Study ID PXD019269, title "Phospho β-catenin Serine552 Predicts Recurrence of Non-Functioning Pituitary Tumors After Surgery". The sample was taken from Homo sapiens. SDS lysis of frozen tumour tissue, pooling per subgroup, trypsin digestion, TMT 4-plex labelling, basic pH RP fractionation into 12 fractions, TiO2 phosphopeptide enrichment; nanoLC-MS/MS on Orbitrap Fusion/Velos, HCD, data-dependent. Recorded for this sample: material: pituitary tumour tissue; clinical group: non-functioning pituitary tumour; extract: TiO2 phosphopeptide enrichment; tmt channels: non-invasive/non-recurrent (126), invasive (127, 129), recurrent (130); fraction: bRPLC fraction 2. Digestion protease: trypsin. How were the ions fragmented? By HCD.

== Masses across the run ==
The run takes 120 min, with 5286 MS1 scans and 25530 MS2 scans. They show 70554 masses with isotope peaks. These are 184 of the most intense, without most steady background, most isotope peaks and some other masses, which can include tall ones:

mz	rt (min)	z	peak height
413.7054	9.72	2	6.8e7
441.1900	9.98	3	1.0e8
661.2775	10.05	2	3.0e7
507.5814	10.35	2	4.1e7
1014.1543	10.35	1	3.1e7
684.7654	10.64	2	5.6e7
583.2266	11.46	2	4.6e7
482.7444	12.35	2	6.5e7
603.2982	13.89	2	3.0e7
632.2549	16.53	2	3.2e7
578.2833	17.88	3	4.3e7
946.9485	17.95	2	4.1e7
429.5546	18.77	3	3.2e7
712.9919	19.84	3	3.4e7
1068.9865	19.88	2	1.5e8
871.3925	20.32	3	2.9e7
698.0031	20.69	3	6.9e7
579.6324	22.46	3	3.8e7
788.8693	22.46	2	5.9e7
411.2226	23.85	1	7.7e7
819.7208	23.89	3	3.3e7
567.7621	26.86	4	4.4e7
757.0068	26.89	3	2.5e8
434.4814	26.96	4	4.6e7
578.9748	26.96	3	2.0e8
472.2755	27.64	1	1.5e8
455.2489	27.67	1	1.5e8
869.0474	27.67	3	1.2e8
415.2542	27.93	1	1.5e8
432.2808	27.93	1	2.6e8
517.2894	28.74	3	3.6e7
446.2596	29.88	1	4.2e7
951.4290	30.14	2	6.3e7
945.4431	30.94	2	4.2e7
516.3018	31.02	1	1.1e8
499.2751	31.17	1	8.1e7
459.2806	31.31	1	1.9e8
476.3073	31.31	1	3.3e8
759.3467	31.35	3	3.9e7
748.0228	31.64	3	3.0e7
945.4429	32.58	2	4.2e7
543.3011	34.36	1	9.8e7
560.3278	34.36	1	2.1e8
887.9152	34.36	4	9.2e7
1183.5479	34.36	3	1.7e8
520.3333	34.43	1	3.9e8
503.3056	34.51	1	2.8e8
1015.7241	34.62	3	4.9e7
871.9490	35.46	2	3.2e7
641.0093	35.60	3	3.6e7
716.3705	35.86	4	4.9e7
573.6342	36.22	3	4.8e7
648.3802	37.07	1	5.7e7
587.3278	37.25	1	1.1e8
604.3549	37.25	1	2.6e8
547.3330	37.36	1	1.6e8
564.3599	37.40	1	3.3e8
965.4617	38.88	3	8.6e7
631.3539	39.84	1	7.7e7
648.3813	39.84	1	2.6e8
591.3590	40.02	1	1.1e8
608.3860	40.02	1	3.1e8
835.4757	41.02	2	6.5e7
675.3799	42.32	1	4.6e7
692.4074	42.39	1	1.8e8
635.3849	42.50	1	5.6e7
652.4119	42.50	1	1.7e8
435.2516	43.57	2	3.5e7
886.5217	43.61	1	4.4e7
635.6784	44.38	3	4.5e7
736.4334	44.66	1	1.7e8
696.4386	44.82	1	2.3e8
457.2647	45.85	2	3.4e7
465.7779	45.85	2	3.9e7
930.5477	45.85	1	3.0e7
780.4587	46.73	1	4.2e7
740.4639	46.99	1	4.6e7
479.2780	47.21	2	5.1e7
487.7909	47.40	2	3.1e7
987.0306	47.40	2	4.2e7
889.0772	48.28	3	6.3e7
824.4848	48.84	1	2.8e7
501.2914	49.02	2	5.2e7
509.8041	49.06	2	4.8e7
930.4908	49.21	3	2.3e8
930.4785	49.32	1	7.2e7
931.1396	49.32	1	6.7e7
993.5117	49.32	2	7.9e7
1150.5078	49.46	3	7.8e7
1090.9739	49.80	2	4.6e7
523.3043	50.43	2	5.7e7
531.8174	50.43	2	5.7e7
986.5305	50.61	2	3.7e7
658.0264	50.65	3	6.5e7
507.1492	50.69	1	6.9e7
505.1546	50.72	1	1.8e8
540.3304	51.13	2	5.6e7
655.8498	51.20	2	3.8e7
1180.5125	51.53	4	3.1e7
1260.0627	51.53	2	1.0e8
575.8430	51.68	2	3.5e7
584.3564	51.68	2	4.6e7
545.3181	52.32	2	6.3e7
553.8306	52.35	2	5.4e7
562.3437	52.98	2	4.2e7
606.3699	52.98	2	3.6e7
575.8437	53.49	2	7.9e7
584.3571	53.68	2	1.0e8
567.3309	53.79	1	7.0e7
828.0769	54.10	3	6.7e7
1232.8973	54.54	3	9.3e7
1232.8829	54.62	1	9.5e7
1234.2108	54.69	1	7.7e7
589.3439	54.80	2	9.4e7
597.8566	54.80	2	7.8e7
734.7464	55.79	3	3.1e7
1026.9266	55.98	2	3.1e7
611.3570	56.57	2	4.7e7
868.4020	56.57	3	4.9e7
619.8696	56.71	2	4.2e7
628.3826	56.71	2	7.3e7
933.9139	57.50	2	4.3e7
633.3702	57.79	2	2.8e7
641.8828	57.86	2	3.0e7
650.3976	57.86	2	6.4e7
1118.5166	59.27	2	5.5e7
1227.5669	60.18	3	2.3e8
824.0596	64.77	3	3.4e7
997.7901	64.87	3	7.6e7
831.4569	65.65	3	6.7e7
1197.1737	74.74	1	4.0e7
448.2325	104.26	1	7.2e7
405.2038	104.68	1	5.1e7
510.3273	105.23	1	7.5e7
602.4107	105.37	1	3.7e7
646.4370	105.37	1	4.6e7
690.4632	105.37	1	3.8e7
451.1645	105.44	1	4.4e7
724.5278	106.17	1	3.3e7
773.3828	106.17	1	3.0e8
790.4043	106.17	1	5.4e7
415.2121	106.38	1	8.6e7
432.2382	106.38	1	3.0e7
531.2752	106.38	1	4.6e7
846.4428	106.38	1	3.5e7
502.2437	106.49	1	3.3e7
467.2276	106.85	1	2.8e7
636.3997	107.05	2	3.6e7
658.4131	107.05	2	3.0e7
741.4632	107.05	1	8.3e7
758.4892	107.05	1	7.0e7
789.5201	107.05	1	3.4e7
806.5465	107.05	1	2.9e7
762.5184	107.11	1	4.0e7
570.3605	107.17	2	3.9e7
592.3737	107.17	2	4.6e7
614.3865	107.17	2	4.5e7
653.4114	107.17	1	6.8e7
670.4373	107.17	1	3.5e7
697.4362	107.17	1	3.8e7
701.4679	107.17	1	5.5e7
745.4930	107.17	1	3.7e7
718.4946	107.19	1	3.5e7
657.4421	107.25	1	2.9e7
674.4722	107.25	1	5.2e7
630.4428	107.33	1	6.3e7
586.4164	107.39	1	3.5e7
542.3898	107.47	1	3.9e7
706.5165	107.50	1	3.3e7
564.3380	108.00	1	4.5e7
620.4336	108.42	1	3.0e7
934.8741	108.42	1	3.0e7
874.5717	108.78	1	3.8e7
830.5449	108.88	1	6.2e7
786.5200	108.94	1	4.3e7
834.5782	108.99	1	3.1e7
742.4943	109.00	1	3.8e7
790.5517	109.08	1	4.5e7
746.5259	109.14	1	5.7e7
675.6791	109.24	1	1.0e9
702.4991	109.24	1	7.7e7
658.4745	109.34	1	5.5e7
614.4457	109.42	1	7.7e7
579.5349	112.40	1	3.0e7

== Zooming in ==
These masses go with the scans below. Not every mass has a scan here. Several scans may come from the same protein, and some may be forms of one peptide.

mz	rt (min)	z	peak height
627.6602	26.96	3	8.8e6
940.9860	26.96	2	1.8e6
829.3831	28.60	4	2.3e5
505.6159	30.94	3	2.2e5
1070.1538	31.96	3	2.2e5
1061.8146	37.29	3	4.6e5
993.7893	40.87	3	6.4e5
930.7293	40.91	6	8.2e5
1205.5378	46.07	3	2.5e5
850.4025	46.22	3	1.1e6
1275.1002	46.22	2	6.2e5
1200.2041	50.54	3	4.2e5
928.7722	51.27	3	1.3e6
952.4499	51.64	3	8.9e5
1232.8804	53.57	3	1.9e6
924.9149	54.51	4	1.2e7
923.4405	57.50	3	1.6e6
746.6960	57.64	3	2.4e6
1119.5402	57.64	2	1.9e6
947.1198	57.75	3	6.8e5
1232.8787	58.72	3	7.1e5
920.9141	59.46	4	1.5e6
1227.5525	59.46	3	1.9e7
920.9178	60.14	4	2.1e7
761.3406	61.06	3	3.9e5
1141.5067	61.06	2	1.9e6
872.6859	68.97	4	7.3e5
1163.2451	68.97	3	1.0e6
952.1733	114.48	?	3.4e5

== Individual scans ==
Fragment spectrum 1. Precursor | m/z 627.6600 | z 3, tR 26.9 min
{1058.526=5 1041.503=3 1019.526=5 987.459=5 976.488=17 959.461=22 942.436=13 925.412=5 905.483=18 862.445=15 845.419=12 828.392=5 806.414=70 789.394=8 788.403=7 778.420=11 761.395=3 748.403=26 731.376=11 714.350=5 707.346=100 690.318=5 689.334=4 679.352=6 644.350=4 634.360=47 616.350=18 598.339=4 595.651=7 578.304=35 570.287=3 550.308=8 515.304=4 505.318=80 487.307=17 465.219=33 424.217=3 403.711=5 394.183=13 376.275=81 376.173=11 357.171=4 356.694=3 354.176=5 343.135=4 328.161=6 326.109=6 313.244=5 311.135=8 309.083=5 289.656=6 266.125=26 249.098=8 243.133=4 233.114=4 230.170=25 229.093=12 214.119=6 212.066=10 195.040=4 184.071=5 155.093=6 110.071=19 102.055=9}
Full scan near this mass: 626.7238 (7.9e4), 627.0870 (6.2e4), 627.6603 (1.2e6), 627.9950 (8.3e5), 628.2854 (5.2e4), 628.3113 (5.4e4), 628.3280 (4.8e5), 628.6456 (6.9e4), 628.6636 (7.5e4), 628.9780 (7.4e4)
Best hit: HQQALEVVNNNEEK[TMT6plex]
Estimated confidence: 99%
Protein: Secernin-3 (SCRN3, Q0VDG4)
Peak labels:
mz,ion
102.055,imm. E
110.071,imm. H
214.119,int VN
229.093,int NN
230.170,tag ion
233.114,b4^2
243.133,int LE
249.098,b2-NH3
266.125,b2
289.656,b5^2
328.161,int QQA
343.135,int NNN
354.176,b6^2
376.173,b3-H2O
376.275,y1
394.183,b3
403.711,b7^2
465.219,b4
487.307,y2-H2O
505.318,y2
550.308,a5
578.304,b5
616.350,y3-H2O
634.360,y3
679.352,a6
689.334,b6-H2O
690.318,b6-NH3
707.346,b6
731.376,y4-NH3
748.403,y4
778.420,a7
788.403,b7-H2O
789.394,b7-NH3
806.414,b7
845.419,y5-NH3
862.445,y5
905.483,b8
959.461,y6-NH3
976.488,y6
1019.526,b9
1058.526,y7-NH3

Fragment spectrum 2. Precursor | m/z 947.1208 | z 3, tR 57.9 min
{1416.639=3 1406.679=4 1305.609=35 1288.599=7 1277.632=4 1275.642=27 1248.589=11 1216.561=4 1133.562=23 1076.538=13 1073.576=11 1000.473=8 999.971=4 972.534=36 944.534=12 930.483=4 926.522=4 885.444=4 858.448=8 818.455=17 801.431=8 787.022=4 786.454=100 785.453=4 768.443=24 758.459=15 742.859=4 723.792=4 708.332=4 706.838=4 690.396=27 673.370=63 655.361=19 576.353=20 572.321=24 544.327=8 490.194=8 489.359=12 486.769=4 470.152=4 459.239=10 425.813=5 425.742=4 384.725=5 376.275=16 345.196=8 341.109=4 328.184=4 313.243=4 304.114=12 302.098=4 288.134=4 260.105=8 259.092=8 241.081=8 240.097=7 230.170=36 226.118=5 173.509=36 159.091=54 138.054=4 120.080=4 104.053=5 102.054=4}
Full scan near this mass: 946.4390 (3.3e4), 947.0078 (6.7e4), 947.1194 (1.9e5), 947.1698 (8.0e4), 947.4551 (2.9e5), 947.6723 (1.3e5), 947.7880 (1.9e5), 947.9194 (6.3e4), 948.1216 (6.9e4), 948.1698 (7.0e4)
Best hit: [TMT6plex]-DNLTLWTSDMQGDGEEQNK[TMT6plex]EA
Estimated confidence: 99%
Protein: 14-3-3 protein epsilon (YWHAE, P62258)
Peak labels:
mz,ion
102.054,imm. E
104.053,imm. M
159.091,imm. W
230.170,tag ion
241.081,int EE-H2O
259.092,int EE
260.105,int MQ
288.134,int WT
302.098,int DGE
304.114,int TSD
345.196,b1
459.239,b2
490.194,int WTSD
544.327,a3
572.321,b3
576.353,y3
655.361,b4-H2O
673.370,b4
690.396,y4
708.332,y11-H2O^2
758.459,a5
768.443,b5-H2O
786.454,b5
801.431,y5-NH3
818.455,y5
944.534,a6
972.534,b6
1073.576,b7
1076.538,y7
1133.562,y8
1248.589,y9
1275.642,b9
1305.609,y10
1406.679,b10
1416.639,y11-NH3

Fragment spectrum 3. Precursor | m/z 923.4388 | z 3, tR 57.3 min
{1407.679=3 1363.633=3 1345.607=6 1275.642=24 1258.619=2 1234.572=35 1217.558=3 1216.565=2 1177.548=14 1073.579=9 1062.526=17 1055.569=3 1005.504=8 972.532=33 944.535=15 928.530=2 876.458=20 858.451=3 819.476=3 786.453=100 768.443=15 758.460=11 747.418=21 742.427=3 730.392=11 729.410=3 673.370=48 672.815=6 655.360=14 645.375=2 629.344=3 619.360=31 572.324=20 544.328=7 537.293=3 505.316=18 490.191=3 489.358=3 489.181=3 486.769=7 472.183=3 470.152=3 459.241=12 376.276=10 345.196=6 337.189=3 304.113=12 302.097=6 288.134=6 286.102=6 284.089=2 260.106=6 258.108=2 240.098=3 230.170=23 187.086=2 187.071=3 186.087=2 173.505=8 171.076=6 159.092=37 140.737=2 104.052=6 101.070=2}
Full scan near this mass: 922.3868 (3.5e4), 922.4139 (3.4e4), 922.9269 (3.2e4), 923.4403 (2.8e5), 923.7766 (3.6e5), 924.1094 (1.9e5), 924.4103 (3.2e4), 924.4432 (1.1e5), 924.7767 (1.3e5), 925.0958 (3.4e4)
Relative to scan 2, the neutral mass is about 71.05 Da lighter. The peaks in common include that scan's b1, b2, b3, b4, b5, b6, b7 and b9. Moved by the same mass: scan 2's y3 to 505.316 (y2 here), y4 to 619.360 (y3 here), y5 to 747.418 (y4 here), y7 to 1005.504 (y6 here), y8 to 1062.526 (y7 here).
Best hit: [TMT6plex]-DNLTLWTSDMQGDGEEQNK[TMT6plex]E
Estimated confidence: 99%
Protein: 14-3-3 protein epsilon (YWHAE, P62258)
Peak labels:
mz,ion
101.070,imm. Q
104.052,imm. M
159.092,imm. W
186.087,int QG
187.071,int GE
230.170,tag ion
240.098,int EQ-H2O
258.108,int EQ
260.106,int MQ
284.089,int DGE-H2O
286.102,int TSD-H2O
288.134,int WT
302.097,int DGE
304.113,int TSD
345.196,b1
459.241,b2
490.191,int WTSD
505.316,y2
544.328,a3
572.324,b3
619.360,y3
645.375,a4
655.360,b4-H2O
672.815,y10-H2O^2
673.370,b4
729.410,y4-H2O
730.392,y4-NH3
747.418,y4
758.460,a5
768.443,b5-H2O
786.453,b5
858.451,y5-H2O
876.458,y5
944.535,a6
972.532,b6
1005.504,y6
1055.569,b7-H2O
1062.526,y7
1073.579,b7
1177.548,y8
1216.565,y9-H2O
1217.558,y9-H2O+i
1234.572,y9
1258.619,b9-NH3
1275.642,b9
1345.607,y10-NH3

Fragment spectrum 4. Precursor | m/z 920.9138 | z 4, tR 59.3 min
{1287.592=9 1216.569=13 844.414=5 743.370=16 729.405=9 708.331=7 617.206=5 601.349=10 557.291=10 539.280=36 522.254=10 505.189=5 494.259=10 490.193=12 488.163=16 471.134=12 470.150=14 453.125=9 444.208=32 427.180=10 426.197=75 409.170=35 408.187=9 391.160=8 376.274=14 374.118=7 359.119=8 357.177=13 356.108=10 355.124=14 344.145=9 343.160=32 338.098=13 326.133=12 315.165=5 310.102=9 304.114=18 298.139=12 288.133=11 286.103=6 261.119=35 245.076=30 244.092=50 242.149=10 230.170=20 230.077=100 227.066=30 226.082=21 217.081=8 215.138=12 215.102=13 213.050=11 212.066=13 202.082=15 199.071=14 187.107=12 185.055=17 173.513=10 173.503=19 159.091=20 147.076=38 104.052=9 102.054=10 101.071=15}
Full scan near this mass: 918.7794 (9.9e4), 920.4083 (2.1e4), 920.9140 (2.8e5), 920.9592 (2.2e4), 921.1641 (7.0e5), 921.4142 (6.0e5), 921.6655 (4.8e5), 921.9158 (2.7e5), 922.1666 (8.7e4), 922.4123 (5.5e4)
Best hit: DNLTLWTSDMQGDGEEQNK[TMT6plex]EALQDVEDENQ
Estimated confidence: 90%
Protein: 14-3-3 protein epsilon (YWHAE, P62258)
Peak labels:
mz,ion
101.071,imm. Q
102.054,imm. E
104.052,imm. M
147.076,y1
159.091,imm. W
187.107,int DV-CO
202.082,a2
212.066,b2-H2O
213.050,b2-NH3
215.102,int DV
215.138,int LT
217.081,int ED-CO
227.066,int ED-H2O
230.077,b2
230.170,tag ion
242.149,int LQ
244.092,y2-NH3
245.076,int ED
261.119,y2
286.103,int TSD-H2O
288.133,int WT
304.114,int TSD
315.165,a3
326.133,b3-NH3
343.160,b3
344.145,int DVE
356.108,int EDE-H2O
357.177,int LQD
359.119,int DEN
374.118,int EDE
426.197,b4-H2O
427.180,b4-NH3
444.208,b4
488.163,y4-NH3
490.193,int WTSD
505.189,y4
539.280,b5-H2O
557.291,b5
601.349,int NK[TMT6plex]E
617.206,y5-NH3
729.405,int EQNK[TMT6plex]
743.370,b6
844.414,b7

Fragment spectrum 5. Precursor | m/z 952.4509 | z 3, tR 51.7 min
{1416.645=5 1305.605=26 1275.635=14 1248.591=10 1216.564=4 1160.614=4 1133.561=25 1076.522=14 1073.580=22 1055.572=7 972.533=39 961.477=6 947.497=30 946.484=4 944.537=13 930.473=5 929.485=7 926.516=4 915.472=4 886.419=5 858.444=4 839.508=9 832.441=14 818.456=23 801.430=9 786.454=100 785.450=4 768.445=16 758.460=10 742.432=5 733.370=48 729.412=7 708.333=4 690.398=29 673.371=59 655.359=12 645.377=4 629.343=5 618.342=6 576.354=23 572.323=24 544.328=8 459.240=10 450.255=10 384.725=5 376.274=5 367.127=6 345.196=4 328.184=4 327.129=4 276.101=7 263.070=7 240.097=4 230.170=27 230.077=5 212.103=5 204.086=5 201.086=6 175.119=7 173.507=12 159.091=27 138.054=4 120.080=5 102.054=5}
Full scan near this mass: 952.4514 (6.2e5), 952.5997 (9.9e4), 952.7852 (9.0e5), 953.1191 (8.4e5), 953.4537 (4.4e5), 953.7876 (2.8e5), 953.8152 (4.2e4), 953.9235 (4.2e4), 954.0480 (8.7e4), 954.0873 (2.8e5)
Against scan 2, the neutral mass is about 15.99 Da heavier. Recurring here: scan 2's b7, b9, y3, y4, y5, y8, y9 and y10.
Best hit: [TMT6plex]-DNLTLWTSDM[Oxidation]QGDGEEQNK[TMT6plex]EA
Estimated confidence: 99%
Protein: 14-3-3 protein epsilon (YWHAE, P62258)
Peak labels:
mz,ion
102.054,imm. E
159.091,imm. W
201.086,y2-H2O
230.077,int GDG
230.170,tag ion
263.070,int DM[Oxidation]
276.101,int M[Oxidation]Q
345.196,b1
459.240,b2
544.328,a3
572.323,b3
576.354,y3
645.377,a4
655.359,b4-H2O
673.371,b4
690.398,y4
708.333,y11-H2O^2
729.412,int EQNK[TMT6plex]
758.460,a5
768.445,b5-H2O
786.454,b5
801.430,y5-NH3
818.456,y5
929.485,y6-H2O
930.473,y6-NH3
944.537,a6
947.497,y6
972.533,b6
1055.572,b7-H2O
1073.580,b7
1133.561,y8
1160.614,b8
1248.591,y9
1275.635,b9
1305.605,y10
1416.645,y11-NH3

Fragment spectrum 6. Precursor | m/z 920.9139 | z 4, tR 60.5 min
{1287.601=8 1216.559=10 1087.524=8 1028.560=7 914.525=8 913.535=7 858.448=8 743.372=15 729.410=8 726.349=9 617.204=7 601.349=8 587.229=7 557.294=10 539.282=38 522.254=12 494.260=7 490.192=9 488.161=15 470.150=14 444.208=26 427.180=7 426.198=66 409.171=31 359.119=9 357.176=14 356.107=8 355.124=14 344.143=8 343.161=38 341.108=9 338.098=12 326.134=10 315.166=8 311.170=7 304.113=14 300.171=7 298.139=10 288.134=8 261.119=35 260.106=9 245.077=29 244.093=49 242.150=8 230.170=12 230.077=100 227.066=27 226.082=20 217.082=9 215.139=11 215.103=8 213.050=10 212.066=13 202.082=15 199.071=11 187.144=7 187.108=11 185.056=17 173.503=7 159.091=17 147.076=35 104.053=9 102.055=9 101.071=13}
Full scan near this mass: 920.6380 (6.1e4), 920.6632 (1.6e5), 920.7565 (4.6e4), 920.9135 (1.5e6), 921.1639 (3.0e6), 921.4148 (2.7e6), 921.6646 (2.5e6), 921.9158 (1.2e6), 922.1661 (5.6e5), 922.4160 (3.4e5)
Same precursor as scan 4. Shared peaks include scan 4's b2, b3, b4, b5, b6, y1 and y2.
Best hit: DNLTLWTSDMQGDGEEQNK[TMT6plex]EALQDVEDENQ
Estimated confidence: 60%
Protein: 14-3-3 protein epsilon (YWHAE, P62258), if the peptide is right
Peak labels:
mz,ion
101.071,imm. Q
102.055,imm. E
104.053,imm. M
147.076,y1
159.091,imm. W
187.108,int DV-CO
187.144,int LT-CO
202.082,a2
212.066,b2-H2O
213.050,b2-NH3
215.103,int DV
215.139,int LT
217.082,int ED-CO
227.066,int ED-H2O
230.077,b2
230.170,tag ion
242.150,int LQ
244.093,y2-NH3
245.077,int ED
260.106,int MQ
261.119,y2
288.134,int WT
300.171,int LW
304.113,int TSD
315.166,a3
326.134,b3-NH3
341.108,int DEN-H2O
343.161,b3
344.143,int DVE
357.176,int LQD
359.119,int DEN
426.198,b4-H2O
427.180,b4-NH3
444.208,b4
488.161,y4-NH3
490.192,int WTSD
539.282,b5-H2O
557.294,b5
601.349,int NK[TMT6plex]E
617.204,y5-NH3
726.349,b6-NH3
729.410,int EQNK[TMT6plex]
743.372,b6

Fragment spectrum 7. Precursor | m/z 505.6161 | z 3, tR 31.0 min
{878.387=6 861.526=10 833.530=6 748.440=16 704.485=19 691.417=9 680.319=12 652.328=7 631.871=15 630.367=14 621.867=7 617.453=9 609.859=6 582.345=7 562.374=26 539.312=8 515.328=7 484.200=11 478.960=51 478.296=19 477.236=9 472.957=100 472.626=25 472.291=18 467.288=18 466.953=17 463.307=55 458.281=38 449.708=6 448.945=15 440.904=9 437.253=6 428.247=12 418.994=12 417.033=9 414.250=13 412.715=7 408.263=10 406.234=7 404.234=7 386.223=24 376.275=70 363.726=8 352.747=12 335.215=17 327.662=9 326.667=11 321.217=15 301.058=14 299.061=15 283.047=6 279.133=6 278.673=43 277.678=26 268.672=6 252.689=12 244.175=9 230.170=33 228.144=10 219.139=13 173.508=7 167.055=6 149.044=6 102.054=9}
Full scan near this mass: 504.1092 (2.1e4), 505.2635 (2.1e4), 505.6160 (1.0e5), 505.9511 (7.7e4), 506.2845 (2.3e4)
Best hit: [TMT6plex]-RTS[Phospho]LGEVSK[TMT6plex]
Estimated confidence: 85%
Competing matches: [TMT6plex]-RT[Phospho]SLGEVSK[TMT6plex] (prob. 10%)
Same sequence; the site is what is uncertain.
Protein: Neurabin-1 (PPP1R9A, Q9ULJ8)
Peak labels (best match):
mz,ion
102.054,imm. E
230.170,tag ion
278.673,b3-H3PO4^2
327.662,b3^2
335.215,b4-H3PO4^2
363.726,b5-H3PO4^2
376.275,y1
412.715,b5^2
428.247,b6-H3PO4^2
463.307,y2
472.957,p-H3PO4^3
477.236,b6^2
562.374,y3
691.417,y4
748.440,y5
861.526,y6

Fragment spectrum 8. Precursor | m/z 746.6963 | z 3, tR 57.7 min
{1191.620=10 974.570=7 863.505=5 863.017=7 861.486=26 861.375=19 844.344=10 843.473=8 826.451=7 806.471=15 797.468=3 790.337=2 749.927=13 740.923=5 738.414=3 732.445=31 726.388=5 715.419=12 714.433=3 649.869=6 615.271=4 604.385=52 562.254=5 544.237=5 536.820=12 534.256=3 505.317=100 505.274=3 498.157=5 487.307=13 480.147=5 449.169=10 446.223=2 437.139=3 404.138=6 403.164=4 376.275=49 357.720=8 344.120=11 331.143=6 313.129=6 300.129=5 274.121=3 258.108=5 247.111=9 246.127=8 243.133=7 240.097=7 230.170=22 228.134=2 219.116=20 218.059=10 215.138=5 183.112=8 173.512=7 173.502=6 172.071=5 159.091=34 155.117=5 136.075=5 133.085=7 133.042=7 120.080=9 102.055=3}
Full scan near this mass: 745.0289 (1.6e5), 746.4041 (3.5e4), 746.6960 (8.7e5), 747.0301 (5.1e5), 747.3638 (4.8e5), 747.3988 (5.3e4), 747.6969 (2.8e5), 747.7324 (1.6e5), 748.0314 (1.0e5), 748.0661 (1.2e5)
Best hit: M[Oxidation]VSDINNAWGC[Carbamidomethyl]LEQVEK[TMT6plex]
Estimated confidence: 99%
Protein: Alpha-actinin-1 (ACTN1, P12814)
Peak labels:
mz,ion
102.055,imm. E
133.042,imm. C(cam)
159.091,imm. W
183.112,b2-CH4SO
215.138,int LE-CO
218.059,int GC[Carbamidomethyl]
219.116,a2
228.134,int IN
230.170,tag ion
240.097,int EQ-H2O
243.133,int LE
246.127,int C[Carbamidomethyl]L-CO
247.111,b2
258.108,int EQ
274.121,int C[Carbamidomethyl]L
300.129,int NNA
331.143,int GC[Carbamidomethyl]L
357.720,y4-H2O^2
376.275,y1
403.164,int C[Carbamidomethyl]LE
404.138,int WGC[Carbamidomethyl]
449.169,b4
487.307,y2-H2O
505.317,y2
534.256,a5
544.237,b5-H2O
562.254,b5
604.385,y3
714.433,y4-H2O
715.419,y4-NH3
732.445,y4
790.337,b7
843.473,y5-H2O
844.344,b8-NH3
861.375,b8
861.486,y5
974.570,y6
1191.620,y8

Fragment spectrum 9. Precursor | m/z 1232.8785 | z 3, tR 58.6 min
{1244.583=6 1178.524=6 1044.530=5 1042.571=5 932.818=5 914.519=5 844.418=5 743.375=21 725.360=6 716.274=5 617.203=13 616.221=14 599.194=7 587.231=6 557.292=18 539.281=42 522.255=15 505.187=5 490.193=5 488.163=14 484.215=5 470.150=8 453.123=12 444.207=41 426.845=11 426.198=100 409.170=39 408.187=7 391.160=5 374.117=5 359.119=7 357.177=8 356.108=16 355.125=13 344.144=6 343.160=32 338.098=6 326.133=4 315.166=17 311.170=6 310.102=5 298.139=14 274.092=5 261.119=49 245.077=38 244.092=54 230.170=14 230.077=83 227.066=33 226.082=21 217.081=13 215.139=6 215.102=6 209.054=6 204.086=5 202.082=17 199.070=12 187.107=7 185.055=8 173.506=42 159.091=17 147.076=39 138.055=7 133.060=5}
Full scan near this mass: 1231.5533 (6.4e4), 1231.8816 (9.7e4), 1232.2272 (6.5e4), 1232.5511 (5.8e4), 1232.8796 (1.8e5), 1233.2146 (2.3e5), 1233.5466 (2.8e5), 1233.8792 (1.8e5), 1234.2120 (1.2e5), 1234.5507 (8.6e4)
Against scan 4, this peptide measures about 15.99 Da heavier. Recurring here: that scan's b3, b4, b5, b6, b7, y1, y2 and y4.
Best hit: DNLTLWTSDM[Oxidation]QGDGEEQNK[TMT6plex]EALQDVEDENQ
Estimated confidence: 90%
Protein: 14-3-3 protein epsilon (YWHAE, P62258)
Peak labels:
mz,ion
147.076,y1
159.091,imm. W
187.107,int DV-CO
202.082,a2
215.102,int DV
215.139,int LT
217.081,int ED-CO
227.066,int ED-H2O
230.077,b2
230.170,tag ion
244.092,y2-NH3
245.077,int ED
261.119,y2
315.166,a3
326.133,b3-NH3
343.160,b3
344.144,int DVE
356.108,int EDE-H2O
357.177,int LQD
359.119,int DEN
374.117,int EDE
426.198,b4-H2O
444.207,b4
488.163,y4-NH3
490.193,int WTSD
505.187,y4
539.281,b5-H2O
557.292,b5
616.221,y5-H2O
617.203,y5-NH3
716.274,y6-NH3
725.360,b6-H2O
743.375,b6
844.418,b7

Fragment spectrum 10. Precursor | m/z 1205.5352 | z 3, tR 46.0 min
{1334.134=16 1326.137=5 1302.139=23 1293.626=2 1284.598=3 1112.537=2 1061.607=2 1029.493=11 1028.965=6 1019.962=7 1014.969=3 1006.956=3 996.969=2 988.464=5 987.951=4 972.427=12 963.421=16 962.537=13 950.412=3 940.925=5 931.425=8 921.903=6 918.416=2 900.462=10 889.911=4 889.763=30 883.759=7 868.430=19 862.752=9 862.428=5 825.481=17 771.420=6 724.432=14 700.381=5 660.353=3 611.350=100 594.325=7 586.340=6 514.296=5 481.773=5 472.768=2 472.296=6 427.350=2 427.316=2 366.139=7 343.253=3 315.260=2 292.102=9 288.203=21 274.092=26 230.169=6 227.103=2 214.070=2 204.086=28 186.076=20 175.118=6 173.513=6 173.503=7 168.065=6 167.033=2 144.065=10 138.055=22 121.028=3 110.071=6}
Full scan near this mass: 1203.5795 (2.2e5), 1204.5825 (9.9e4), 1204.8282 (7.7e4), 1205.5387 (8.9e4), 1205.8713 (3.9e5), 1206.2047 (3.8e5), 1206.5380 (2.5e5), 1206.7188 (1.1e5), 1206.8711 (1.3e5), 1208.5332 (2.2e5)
Best hit: [TMT6plex]-LENNAEEM[Oxidation]GDEEVHT[Glycan:O-HexNAc1Hex1NeuAc2]IPPELR
Estimated confidence: 90%
Protein: Transforming growth factor beta receptor type 3 (TGFBR3, Q03167)
Peak labels:
mz,ion
110.071,imm. H
138.055,ox HexNAc fragment
144.065,ox HexNAc fragment
168.065,ox HexNAc-2H2O
175.118,y1
186.076,ox HexNAc-H2O
204.086,ox HexNAc
227.103,int PE
230.169,tag ion
274.092,ox NeuAc-H2O
288.203,y2
292.102,ox NeuAc
315.260,a1
343.253,b1
366.139,ox HexHexNAc
472.296,b2
472.768,y8-H2O^2
481.773,y8^2
514.296,y4
586.340,b3
594.325,y5-NH3
611.350,y5
660.353,y11^2
700.381,b4
724.432,y6
771.420,b5
825.481,y7
889.763,Y0^3
900.462,b6
921.903,b14^2
962.537,y8
963.421,b15-H2O^2
972.427,b15^2
1019.962,b16-H2O^2
1028.965,b16^2
1029.493,b7
1061.607,y9
1112.537,b8-CH4SO
1334.134,Y0^2

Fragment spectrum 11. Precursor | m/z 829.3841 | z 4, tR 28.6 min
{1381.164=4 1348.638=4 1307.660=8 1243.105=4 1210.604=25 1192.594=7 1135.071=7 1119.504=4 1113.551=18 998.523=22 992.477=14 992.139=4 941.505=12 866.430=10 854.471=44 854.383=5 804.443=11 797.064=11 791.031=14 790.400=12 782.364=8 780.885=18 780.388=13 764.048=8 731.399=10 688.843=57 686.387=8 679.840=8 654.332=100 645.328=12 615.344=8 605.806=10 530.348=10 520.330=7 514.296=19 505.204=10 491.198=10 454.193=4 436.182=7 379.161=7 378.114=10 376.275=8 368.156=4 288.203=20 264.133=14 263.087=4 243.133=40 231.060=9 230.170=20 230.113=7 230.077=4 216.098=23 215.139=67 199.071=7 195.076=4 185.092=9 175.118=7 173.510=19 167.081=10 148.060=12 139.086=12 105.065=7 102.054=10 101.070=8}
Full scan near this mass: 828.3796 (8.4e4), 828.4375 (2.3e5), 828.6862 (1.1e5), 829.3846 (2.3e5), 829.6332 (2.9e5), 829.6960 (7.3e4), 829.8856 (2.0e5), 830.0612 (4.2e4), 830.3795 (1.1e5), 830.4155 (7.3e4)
Best hit: unassigned

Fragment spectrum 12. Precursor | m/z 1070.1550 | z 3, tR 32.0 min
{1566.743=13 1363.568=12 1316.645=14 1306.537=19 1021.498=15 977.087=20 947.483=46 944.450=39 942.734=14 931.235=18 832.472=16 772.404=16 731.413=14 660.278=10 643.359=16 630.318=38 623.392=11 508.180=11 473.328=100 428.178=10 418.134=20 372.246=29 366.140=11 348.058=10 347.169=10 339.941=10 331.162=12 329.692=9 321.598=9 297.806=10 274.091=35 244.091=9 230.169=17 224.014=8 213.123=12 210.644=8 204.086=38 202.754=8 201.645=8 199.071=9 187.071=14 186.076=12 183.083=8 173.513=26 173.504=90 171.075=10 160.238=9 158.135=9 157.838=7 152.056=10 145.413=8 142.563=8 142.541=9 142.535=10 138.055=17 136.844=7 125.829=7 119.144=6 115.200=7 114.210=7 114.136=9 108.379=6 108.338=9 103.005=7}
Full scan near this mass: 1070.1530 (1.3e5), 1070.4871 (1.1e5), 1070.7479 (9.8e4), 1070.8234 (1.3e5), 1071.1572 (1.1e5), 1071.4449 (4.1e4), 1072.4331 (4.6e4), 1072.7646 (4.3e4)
Best hit: [TMT6plex]-AAPSSEGDSC[Carbamidomethyl]DGVEATEGPGSADTEEPK[TMT6plex]
Estimated confidence: 90%
Protein: Homeobox protein cut-like 1 (CUX1, P39880)
Peak labels:
mz,ion
230.169,tag ion
372.246,b2
428.178,int PGSAD
473.328,y2
630.318,y10^2
643.359,b5
731.413,y4
772.404,b6
832.472,y5
944.450,b8
947.483,y6
1306.537,b11
1316.645,y11
1363.568,b12

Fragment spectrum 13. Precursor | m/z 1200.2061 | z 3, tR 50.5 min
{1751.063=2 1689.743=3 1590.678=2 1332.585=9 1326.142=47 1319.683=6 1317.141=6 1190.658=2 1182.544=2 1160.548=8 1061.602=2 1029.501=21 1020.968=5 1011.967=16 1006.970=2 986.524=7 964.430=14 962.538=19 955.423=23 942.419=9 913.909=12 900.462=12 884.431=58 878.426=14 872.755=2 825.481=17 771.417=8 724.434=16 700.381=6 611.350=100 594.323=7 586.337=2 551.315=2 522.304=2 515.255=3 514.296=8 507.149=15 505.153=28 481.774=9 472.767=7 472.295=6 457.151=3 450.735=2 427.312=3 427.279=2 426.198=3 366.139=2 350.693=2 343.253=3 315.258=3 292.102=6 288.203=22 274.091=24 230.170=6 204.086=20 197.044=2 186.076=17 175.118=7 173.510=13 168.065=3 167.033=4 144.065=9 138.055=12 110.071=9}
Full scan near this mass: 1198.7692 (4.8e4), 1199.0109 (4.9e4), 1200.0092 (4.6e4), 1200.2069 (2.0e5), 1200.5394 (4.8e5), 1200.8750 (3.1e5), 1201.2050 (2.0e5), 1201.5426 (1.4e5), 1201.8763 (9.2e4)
Best hit: [TMT6plex]-LENNAEEMGDEEVHT[Glycan:O-HexNAc1Hex1NeuAc2]IPPELR
Estimated confidence: 90%
Protein: Transforming growth factor beta receptor type 3 (TGFBR3, Q03167)
Peak labels:
mz,ion
110.071,imm. H
138.055,ox HexNAc fragment
144.065,ox HexNAc fragment
168.065,ox HexNAc-2H2O
175.118,y1
186.076,ox HexNAc-H2O
204.086,ox HexNAc
230.170,tag ion
274.091,ox NeuAc-H2O
288.203,y2
292.102,ox NeuAc
315.258,a1
343.253,b1
366.139,ox HexHexNAc
472.295,b2
472.767,y8-H2O^2
481.774,y8^2
514.296,y4
522.304,y9-H2O^2
586.337,b3
594.323,y5-NH3
611.350,y5
700.381,b4
724.434,y6
771.417,b5
825.481,y7
884.431,Y0^3
900.462,b6
913.909,b14^2
955.423,b15-H2O^2
962.538,y8
964.430,b15^2
1011.967,b16-H2O^2
1020.968,b16^2
1029.501,b7
1061.602,y9
1160.548,b8
1182.544,b19^2
1190.658,y10
1319.683,y11
1326.142,Y0^2
1332.585,b10
1590.678,b12
1689.743,b13

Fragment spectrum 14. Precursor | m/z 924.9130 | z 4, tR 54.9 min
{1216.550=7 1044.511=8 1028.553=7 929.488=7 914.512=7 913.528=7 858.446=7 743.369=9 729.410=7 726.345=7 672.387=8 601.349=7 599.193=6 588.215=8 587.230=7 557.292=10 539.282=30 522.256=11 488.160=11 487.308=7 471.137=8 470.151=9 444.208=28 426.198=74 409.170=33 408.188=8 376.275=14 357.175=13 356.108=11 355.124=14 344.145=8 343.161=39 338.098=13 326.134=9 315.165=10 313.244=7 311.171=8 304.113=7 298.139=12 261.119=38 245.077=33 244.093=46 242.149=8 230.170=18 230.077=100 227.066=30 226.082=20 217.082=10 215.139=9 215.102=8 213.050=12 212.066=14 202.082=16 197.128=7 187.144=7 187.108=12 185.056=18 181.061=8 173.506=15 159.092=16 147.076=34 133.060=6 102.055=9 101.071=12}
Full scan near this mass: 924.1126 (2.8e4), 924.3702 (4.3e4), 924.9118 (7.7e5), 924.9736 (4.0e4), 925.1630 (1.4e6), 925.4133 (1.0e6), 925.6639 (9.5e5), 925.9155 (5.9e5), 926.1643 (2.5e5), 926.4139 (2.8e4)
Same neutral mass as scan 9, at another charge, but 4 min earlier. Recurring here: that scan's b2, b3, b4, b5, b6, y1 and y2.
Best hit: DNLTLWTSDM[Oxidation]QGDGEEQNK[TMT6plex]EALQDVEDENQ
Estimated confidence: 60%
Protein: 14-3-3 protein epsilon (YWHAE, P62258), if the peptide is right
Peak labels:
mz,ion
101.071,imm. Q
102.055,imm. E
147.076,y1
159.092,imm. W
187.108,int DV-CO
187.144,int LT-CO
197.128,int LT-H2O
202.082,a2
212.066,b2-H2O
213.050,b2-NH3
215.102,int DV
215.139,int LT
217.082,int ED-CO
227.066,int ED-H2O
230.077,b2
230.170,tag ion
242.149,int LQ
244.093,y2-NH3
245.077,int ED
261.119,y2
304.113,int TSD
315.165,a3
326.134,b3-NH3
343.161,b3
344.145,int DVE
357.175,int LQD
426.198,b4-H2O
444.208,b4
487.308,int K[TMT6plex]E
488.160,y4-NH3
539.282,b5-H2O
557.292,b5
601.349,int NK[TMT6plex]E
672.387,int NK[TMT6plex]EA
726.345,b6-NH3
729.410,int EQNK[TMT6plex]
743.369,b6

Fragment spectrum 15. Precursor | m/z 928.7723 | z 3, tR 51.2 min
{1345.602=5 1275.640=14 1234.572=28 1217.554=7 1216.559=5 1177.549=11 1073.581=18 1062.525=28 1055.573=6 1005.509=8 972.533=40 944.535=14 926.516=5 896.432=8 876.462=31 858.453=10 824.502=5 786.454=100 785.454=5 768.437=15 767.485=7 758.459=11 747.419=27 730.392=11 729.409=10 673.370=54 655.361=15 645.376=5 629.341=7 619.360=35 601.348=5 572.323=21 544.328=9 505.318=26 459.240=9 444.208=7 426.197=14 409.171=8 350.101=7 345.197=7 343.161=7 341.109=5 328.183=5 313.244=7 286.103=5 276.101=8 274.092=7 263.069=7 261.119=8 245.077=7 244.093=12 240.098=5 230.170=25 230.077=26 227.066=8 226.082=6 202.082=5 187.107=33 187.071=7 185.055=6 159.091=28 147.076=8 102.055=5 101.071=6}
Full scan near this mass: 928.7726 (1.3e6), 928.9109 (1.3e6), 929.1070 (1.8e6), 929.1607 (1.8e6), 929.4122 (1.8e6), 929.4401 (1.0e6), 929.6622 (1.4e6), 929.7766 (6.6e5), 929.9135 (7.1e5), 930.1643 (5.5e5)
Compared with scan 3, this peptide measures about 16.00 Da heavier. Shared peaks include that scan's y2, y3, y4, y5, y6, y7, y8 and y9.
Best hit: [TMT6plex]-DNLTLWTSDM[Oxidation]QGDGEEQNK[TMT6plex]E
Estimated confidence: 99%
Protein: 14-3-3 protein epsilon (YWHAE, P62258)
Peak labels:
mz,ion
101.071,imm. Q
102.055,imm. E
159.091,imm. W
187.071,int GE
230.077,int GDG
230.170,tag ion
263.069,int DM[Oxidation]
276.101,int M[Oxidation]Q
345.197,b1
350.101,int SDM[Oxidation]
459.240,b2
505.318,y2
544.328,a3
572.323,b3
601.348,y3-H2O
619.360,y3
645.376,a4
655.361,b4-H2O
673.370,b4
729.409,y4-H2O
730.392,y4-NH3
747.419,y4
758.459,a5
768.437,b5-H2O
786.454,b5
858.453,y5-H2O
876.462,y5
944.535,a6
972.533,b6
1005.509,y6
1055.573,b7-H2O
1062.525,y7
1073.581,b7
1177.549,y8
1216.559,y9-H2O
1217.554,y9-NH3
1234.572,y9
1275.640,b9
1345.602,y10-NH3

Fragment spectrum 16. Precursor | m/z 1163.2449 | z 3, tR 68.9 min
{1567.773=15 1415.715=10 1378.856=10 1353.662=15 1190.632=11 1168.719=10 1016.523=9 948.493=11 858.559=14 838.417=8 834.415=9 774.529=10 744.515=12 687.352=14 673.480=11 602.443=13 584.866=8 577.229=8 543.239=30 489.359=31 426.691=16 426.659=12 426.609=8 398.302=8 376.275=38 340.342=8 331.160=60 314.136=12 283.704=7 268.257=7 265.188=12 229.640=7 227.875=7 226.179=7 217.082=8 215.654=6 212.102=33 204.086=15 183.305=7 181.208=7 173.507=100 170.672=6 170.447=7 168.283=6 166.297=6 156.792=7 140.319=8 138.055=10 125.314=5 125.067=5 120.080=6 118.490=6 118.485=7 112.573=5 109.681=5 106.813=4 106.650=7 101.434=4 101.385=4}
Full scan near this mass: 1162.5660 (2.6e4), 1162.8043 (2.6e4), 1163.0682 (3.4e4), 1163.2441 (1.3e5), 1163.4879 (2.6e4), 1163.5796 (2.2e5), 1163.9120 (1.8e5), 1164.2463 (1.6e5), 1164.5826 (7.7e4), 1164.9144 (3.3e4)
Best hit: [TMT6plex]-TM[Oxidation]LEDLGM[Oxidation]DDEGDDDPVPLPNVNAAILK[TMT6plex]
Estimated confidence: 90%
Protein: S-phase kinase-associated protein 1 (SKP1, P63208)
Peak labels:
mz,ion
376.275,y1
489.359,y2
584.866,y9^2
602.443,y3
673.480,y4
744.515,y5
858.559,y6
948.493,b6
1168.719,y9
1378.856,y11

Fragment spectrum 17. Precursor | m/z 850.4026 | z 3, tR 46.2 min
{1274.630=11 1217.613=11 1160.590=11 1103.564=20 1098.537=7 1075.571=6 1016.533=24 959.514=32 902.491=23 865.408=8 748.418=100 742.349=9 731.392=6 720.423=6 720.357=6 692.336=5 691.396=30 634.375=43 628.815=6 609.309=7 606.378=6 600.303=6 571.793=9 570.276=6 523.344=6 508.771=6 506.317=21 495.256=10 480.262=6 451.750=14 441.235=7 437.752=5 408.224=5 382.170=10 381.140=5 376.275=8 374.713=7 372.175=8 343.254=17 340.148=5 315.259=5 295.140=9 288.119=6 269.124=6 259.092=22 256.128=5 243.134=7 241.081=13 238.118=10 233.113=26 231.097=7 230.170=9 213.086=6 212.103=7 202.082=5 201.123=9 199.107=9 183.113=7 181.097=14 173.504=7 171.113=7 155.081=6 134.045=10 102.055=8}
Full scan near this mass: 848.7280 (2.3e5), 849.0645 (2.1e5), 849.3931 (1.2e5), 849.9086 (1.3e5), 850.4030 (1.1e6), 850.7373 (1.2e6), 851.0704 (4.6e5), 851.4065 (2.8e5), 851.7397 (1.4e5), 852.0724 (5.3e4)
Best hit: [TMT6plex]-LYQGGPGGGSGGGGSGASGGPTIEEVD
Estimated confidence: 99%
Protein: Heat shock-related 70 kDa protein 2 (HSPA2, P54652)
Peak labels:
mz,ion
102.055,imm. E
134.045,y1
155.081,int GP
171.113,int PT-CO
181.097,int PT-H2O
199.107,int PT
202.082,int GGS
212.103,int GGP
230.170,tag ion
231.097,int EE-CO
233.113,y2
238.118,int GPT-H2O
241.081,int EE-H2O
243.134,int IE
256.128,int GPT
259.092,int EE
269.124,int GGPG
315.259,a1
343.254,b1
372.175,int IEE
441.235,int PTIE
506.317,b2
570.276,int PTIEE
606.378,a3
634.375,b3
691.396,b4
720.423,a5
731.392,b5-NH3
748.418,b5
902.491,b7
959.514,b8
1016.533,b9
1075.571,a10
1103.564,b10
1160.590,b11
1217.613,b12
1274.630,b13

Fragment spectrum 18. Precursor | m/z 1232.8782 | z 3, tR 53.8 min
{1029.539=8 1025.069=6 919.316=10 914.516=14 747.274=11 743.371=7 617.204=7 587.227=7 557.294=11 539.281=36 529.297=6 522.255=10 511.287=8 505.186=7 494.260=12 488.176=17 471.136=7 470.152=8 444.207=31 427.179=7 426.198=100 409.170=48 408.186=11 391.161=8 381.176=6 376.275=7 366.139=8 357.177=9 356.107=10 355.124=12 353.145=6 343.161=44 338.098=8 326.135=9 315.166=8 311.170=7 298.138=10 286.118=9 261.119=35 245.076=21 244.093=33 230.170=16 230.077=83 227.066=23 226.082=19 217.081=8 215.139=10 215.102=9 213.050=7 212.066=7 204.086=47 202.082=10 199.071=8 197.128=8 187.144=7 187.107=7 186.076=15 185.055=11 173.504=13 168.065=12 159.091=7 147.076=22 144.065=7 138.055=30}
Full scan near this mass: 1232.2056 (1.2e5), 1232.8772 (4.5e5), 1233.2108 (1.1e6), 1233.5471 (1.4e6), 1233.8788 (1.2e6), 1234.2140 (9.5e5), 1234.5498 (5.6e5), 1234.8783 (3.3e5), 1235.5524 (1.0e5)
Same precursor as scan 9, but 5 min earlier. Shared peaks include scan 9's b2, b3, b4, b5, b6, y1, y2 and y4.
Best hit: DNLTLWTSDM[Oxidation]QGDGEEQNK[TMT6plex]EALQDVEDENQ
Estimated confidence: 90%
Protein: 14-3-3 protein epsilon (YWHAE, P62258)
Peak labels:
mz,ion
147.076,y1
159.091,imm. W
187.107,int DV-CO
187.144,int LT-CO
197.128,int LT-H2O
202.082,a2
212.066,b2-H2O
213.050,b2-NH3
215.102,int DV
215.139,int LT
217.081,int ED-CO
227.066,int ED-H2O
230.077,b2
230.170,tag ion
244.093,y2-NH3
245.076,int ED
261.119,y2
315.166,a3
326.135,b3-NH3
343.161,b3
357.177,int LQD
426.198,b4-H2O
427.179,b4-NH3
444.207,b4
505.186,y4
529.297,a5
539.281,b5-H2O
557.294,b5
617.204,y5-NH3
743.371,b6

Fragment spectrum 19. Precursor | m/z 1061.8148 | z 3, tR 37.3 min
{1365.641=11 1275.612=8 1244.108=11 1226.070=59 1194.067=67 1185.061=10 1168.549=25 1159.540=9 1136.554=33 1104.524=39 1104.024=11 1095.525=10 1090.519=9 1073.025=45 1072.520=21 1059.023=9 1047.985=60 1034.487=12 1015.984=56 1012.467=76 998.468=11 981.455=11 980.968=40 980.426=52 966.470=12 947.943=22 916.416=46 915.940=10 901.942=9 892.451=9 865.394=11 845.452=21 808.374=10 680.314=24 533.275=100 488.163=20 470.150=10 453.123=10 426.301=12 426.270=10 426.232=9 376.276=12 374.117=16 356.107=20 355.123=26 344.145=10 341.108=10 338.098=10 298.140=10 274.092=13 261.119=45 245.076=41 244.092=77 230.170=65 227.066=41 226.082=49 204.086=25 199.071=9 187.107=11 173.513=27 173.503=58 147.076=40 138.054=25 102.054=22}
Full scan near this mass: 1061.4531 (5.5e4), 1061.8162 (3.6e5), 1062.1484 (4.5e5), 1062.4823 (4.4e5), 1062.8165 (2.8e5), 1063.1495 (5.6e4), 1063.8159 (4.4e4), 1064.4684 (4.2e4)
Best hit: [TMT6plex]-TSDM[Oxidation]QGDGEEQNK[TMT6plex]EALQDVEDENQ
Estimated confidence: 99%
Protein: 14-3-3 protein epsilon (YWHAE, P62258)
Peak labels:
mz,ion
102.054,imm. E
147.076,y1
227.066,int ED-H2O
230.170,tag ion
244.092,y2-NH3
245.076,int ED
261.119,y2
344.145,int DVE
356.107,int EDE-H2O
374.117,int EDE
488.163,y4-NH3
533.275,b3
680.314,b4
808.374,b5
865.394,b6
916.416,b7-CH4SO
947.943,b13^2
980.426,b7
1012.467,b14^2
1047.985,b15^2
1095.525,b16-H2O^2
1104.524,b16^2
1159.540,b17-H2O^2
1168.549,b17^2
1226.070,b18^2
1275.612,b19^2

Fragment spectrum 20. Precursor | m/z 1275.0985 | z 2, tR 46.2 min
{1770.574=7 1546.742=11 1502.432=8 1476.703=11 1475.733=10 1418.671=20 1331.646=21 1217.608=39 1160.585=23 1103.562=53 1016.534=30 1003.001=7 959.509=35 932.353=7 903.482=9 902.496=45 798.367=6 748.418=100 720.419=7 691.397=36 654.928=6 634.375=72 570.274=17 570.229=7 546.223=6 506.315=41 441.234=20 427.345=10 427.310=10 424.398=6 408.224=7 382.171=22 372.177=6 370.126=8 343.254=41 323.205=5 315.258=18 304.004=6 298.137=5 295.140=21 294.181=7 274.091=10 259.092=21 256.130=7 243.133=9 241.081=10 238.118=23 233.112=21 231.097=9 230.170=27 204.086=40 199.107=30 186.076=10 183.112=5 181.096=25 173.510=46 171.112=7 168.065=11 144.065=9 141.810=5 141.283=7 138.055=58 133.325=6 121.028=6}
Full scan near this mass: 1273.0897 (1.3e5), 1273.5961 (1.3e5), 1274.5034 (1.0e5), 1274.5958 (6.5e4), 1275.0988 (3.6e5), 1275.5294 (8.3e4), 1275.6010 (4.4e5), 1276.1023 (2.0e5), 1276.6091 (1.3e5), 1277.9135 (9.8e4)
Same neutral mass as scan 17, in a different charge state and at about the same time. Shared peaks include that scan's b5, b7, b8, b9, b10, b11, b12 and y2.
Best hit: [TMT6plex]-LYQGGPGGGSGGGGSGASGGPTIEEVD
Estimated confidence: 99%
Protein: Heat shock-related 70 kDa protein 2 (HSPA2, P54652)
Peak labels:
mz,ion
171.112,int PT-CO
181.096,int PT-H2O
199.107,int PT
230.170,tag ion
231.097,int EE-CO
233.112,y2
238.118,int GPT-H2O
241.081,int EE-H2O
243.133,int IE
256.130,int GPT
259.092,int EE
315.258,a1
343.254,b1
372.177,int IEE
441.234,int PTIE
506.315,b2
570.274,int PTIEE
634.375,b3
691.397,b4
720.419,a5
748.418,b5
902.496,b7
959.509,b8
1016.534,b9
1103.562,b10
1160.585,b11
1217.608,b12
1331.646,b14
1418.671,b15
1546.742,b17

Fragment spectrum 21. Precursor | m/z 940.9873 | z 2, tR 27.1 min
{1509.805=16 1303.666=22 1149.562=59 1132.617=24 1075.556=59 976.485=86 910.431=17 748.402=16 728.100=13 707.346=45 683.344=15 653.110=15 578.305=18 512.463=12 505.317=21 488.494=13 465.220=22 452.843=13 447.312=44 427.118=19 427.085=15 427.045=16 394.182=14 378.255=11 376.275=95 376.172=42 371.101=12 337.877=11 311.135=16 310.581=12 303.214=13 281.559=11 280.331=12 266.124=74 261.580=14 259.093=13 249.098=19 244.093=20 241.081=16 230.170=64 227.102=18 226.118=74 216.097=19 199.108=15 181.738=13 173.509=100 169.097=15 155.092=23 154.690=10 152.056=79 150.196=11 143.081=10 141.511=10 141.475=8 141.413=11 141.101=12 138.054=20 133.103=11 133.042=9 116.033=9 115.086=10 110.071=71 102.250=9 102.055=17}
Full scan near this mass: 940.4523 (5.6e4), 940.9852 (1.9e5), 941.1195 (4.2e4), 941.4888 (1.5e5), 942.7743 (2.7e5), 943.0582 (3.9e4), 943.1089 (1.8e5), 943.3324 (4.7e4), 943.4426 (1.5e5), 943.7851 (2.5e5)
The same neutral mass as scan 1, at another charge and at about the same time. Recurring here: that scan's b3, b4, b5, b6, y1, y2, y4 and y6.
Best hit: HQQALEVVNNNEEK[TMT6plex]
Estimated confidence: 99%
Protein: Secernin-3 (SCRN3, Q0VDG4)
Peak labels:
mz,ion
102.055,imm. E
110.071,imm. H
230.170,tag ion
249.098,b2-NH3
266.124,b2
376.172,b3-H2O
376.275,y1
394.182,b3
465.220,b4
505.317,y2
578.305,b5
707.346,b6
748.402,y4
976.485,y6
1075.556,y7
1303.666,y9

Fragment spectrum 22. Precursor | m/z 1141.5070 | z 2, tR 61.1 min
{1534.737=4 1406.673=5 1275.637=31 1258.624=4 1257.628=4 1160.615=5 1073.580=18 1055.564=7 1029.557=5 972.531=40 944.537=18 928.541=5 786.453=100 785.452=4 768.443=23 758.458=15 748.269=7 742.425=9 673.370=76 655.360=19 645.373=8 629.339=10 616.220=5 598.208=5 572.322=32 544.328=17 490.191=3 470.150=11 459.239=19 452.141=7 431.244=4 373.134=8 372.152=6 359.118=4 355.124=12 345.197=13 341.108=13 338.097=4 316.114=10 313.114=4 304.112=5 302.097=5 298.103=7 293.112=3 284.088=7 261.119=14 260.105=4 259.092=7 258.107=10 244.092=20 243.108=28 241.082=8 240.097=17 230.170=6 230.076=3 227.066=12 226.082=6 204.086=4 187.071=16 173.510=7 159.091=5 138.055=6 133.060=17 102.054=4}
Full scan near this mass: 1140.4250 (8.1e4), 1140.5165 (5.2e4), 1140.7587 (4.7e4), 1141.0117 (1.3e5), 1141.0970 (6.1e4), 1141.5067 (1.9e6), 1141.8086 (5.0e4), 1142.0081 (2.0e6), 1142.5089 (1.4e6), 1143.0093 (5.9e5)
Compared with scan 3, this peptide measures about 486.30 Da lighter. Shared peaks include that scan's b1, b2, b3, b4, b5, b6, b7 and b9. Shifted by that mass: scan 3's y3 to 133.060 (y1 here), y4 to 261.119 (y2 here), y9 to 748.269 (y7 here).
Best hit: [TMT6plex]-DNLTLWTSDMQGDGEEQN
Estimated confidence: 99%
Protein: 14-3-3 protein epsilon (YWHAE, P62258)
Peak labels:
mz,ion
102.054,imm. E
133.060,y1
159.091,imm. W
187.071,int GE
230.076,int GDG
230.170,tag ion
240.097,int EQ-H2O
241.082,int EE-H2O
243.108,y2-H2O
244.092,y2-NH3
258.107,int EQ
259.092,int EE
260.105,int MQ
261.119,y2
284.088,int DGE-H2O
298.103,int GEE-H2O
302.097,int DGE
304.112,int TSD
316.114,int GEE
345.197,b1
359.118,int GDGE
372.152,y3-H2O
373.134,y3-NH3
431.244,a2
459.239,b2
490.191,int WTSD
544.328,a3
572.322,b3
645.373,a4
655.360,b4-H2O
673.370,b4
748.269,y7
758.458,a5
768.443,b5-H2O
786.453,b5
944.537,a6
972.531,b6
1055.564,b7-H2O
1073.580,b7
1160.615,b8
1257.628,b9-H2O
1258.624,b9-H2O+i
1275.637,b9
1406.673,b10
1534.737,b11

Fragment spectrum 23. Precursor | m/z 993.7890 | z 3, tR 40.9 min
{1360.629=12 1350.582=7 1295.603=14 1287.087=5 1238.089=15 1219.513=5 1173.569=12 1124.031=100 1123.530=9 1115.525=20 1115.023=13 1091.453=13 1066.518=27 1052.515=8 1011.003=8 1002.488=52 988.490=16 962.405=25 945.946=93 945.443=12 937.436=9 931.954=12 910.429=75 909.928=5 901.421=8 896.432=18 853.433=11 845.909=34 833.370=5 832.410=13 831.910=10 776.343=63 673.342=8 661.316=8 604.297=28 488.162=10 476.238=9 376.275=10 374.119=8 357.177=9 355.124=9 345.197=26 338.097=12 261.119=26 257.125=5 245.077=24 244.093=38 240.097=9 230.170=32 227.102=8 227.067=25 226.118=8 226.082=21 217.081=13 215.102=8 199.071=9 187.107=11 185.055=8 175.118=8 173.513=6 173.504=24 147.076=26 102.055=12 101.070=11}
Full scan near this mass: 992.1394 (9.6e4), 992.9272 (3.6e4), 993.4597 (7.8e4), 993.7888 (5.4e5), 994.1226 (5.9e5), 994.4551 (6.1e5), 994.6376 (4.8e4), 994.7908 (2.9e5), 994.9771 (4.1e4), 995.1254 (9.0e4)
Relative to scan 19, the neutral mass is about 204.08 Da lighter. The peaks in common include that scan's y1 and y2. Moved by the same mass, divided by the ion's charge: that scan's b4 to 476.238 (b2 here), b5 to 604.297 (b3 here), b6 to 661.316 (b4 here), b7 to 776.343 (b5 here), b13^2 to 845.909 (b11^2 here).
Best hit: [TMT6plex]-DMQGDGEEQNK[TMT6plex]EALQDVEDENQ
Estimated confidence: 99%
Protein: 14-3-3 protein epsilon (YWHAE, P62258)
Peak labels:
mz,ion
101.070,imm. Q
102.055,imm. E
147.076,y1
187.107,int DV-CO
215.102,int DV
217.081,int ED-CO
227.067,int ED-H2O
230.170,tag ion
244.093,y2-NH3
245.077,int ED
261.119,y2
345.197,b1
357.177,int LQD
374.119,int EDE
476.238,b2
488.162,y4-NH3
604.297,b3
661.316,b4
776.343,b5
833.370,b6
845.909,b11^2
901.421,b12-H2O^2
910.429,b12^2
937.436,b13-NH3^2
945.946,b13^2
962.405,b7
1002.488,b14^2
1066.518,b15^2
1091.453,b8
1115.023,b16-H2O^2
1115.525,b16-NH3^2
1124.031,b16^2
1173.569,b17^2
1219.513,b9
1238.089,b18^2
1287.087,b19-NH3^2
1295.603,b19^2

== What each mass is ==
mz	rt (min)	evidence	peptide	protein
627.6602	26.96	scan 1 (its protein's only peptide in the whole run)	HQQALEVVNNNEEK[TMT6plex]	SCRN3 (rests on one peptide)
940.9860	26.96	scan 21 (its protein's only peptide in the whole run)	HQQALEVVNNNEEK[TMT6plex]	SCRN3 (rests on one peptide)
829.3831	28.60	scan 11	unknown	-
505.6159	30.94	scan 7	[TMT6plex]-RTS[Phospho]LGEVSK[TMT6plex] (site uncertain)	PPP1R9A
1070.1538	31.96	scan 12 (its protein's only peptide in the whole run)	[TMT6plex]-AAPSSEGDSC[Carbamidomethyl]DGVEATEGPGSADTEEPK[TMT6plex]	CUX1 (rests on one peptide)
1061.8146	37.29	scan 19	[TMT6plex]-TSDM[Oxidation]QGDGEEQNK[TMT6plex]EALQDVEDENQ	YWHAE
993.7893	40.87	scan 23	[TMT6plex]-DMQGDGEEQNK[TMT6plex]EALQDVEDENQ	YWHAE
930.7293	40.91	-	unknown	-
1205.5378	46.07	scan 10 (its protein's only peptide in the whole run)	[TMT6plex]-LENNAEEM[Oxidation]GDEEVHT[Glycan:O-HexNAc1Hex1NeuAc2]IPPELR	TGFBR3 (rests on one peptide)
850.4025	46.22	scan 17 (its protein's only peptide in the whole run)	[TMT6plex]-LYQGGPGGGSGGGGSGASGGPTIEEVD	HSPA2 (rests on one peptide)
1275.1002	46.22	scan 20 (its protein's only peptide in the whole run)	[TMT6plex]-LYQGGPGGGSGGGGSGASGGPTIEEVD	HSPA2 (rests on one peptide)
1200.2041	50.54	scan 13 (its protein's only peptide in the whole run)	[TMT6plex]-LENNAEEMGDEEVHT[Glycan:O-HexNAc1Hex1NeuAc2]IPPELR	TGFBR3 (rests on one peptide)
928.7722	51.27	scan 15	[TMT6plex]-DNLTLWTSDM[Oxidation]QGDGEEQNK[TMT6plex]E	YWHAE
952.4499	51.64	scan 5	[TMT6plex]-DNLTLWTSDM[Oxidation]QGDGEEQNK[TMT6plex]EA	YWHAE
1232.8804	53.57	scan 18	DNLTLWTSDM[Oxidation]QGDGEEQNK[TMT6plex]EALQDVEDENQ	YWHAE
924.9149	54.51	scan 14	DNLTLWTSDM[Oxidation]QGDGEEQNK[TMT6plex]EALQDVEDENQ (uncertain)	YWHAE, if the peptide is right
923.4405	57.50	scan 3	[TMT6plex]-DNLTLWTSDMQGDGEEQNK[TMT6plex]E	YWHAE
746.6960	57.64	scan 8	M[Oxidation]VSDINNAWGC[Carbamidomethyl]LEQVEK[TMT6plex]	ACTN1
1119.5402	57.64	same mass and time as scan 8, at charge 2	M[Oxidation]VSDINNAWGC[Carbamidomethyl]LEQVEK[TMT6plex]	ACTN1
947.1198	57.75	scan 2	[TMT6plex]-DNLTLWTSDMQGDGEEQNK[TMT6plex]EA	YWHAE
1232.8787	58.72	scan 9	DNLTLWTSDM[Oxidation]QGDGEEQNK[TMT6plex]EALQDVEDENQ	YWHAE
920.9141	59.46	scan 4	DNLTLWTSDMQGDGEEQNK[TMT6plex]EALQDVEDENQ	YWHAE
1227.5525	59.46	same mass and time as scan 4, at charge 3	DNLTLWTSDMQGDGEEQNK[TMT6plex]EALQDVEDENQ	YWHAE
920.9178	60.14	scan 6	DNLTLWTSDMQGDGEEQNK[TMT6plex]EALQDVEDENQ (uncertain)	YWHAE, if the peptide is right
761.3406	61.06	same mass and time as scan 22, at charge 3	[TMT6plex]-DNLTLWTSDMQGDGEEQN	YWHAE
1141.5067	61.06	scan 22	[TMT6plex]-DNLTLWTSDMQGDGEEQN	YWHAE
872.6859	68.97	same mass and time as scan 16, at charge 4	[TMT6plex]-TM[Oxidation]LEDLGM[Oxidation]DDEGDDDPVPLPNVNAAILK[TMT6plex]	SKP1
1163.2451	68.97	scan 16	[TMT6plex]-TM[Oxidation]LEDLGM[Oxidation]DDEGDDDPVPLPNVNAAILK[TMT6plex]	SKP1
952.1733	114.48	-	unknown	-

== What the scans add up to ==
- Scans 2, 3, 4, 5, 9, 15, 18, 19, 22 and 23: 6 peptides of 14-3-3 protein epsilon (YWHAE, P62258). These scans cover residues 226-255 of its 255 residues. Scans 6 and 14 may belong here too.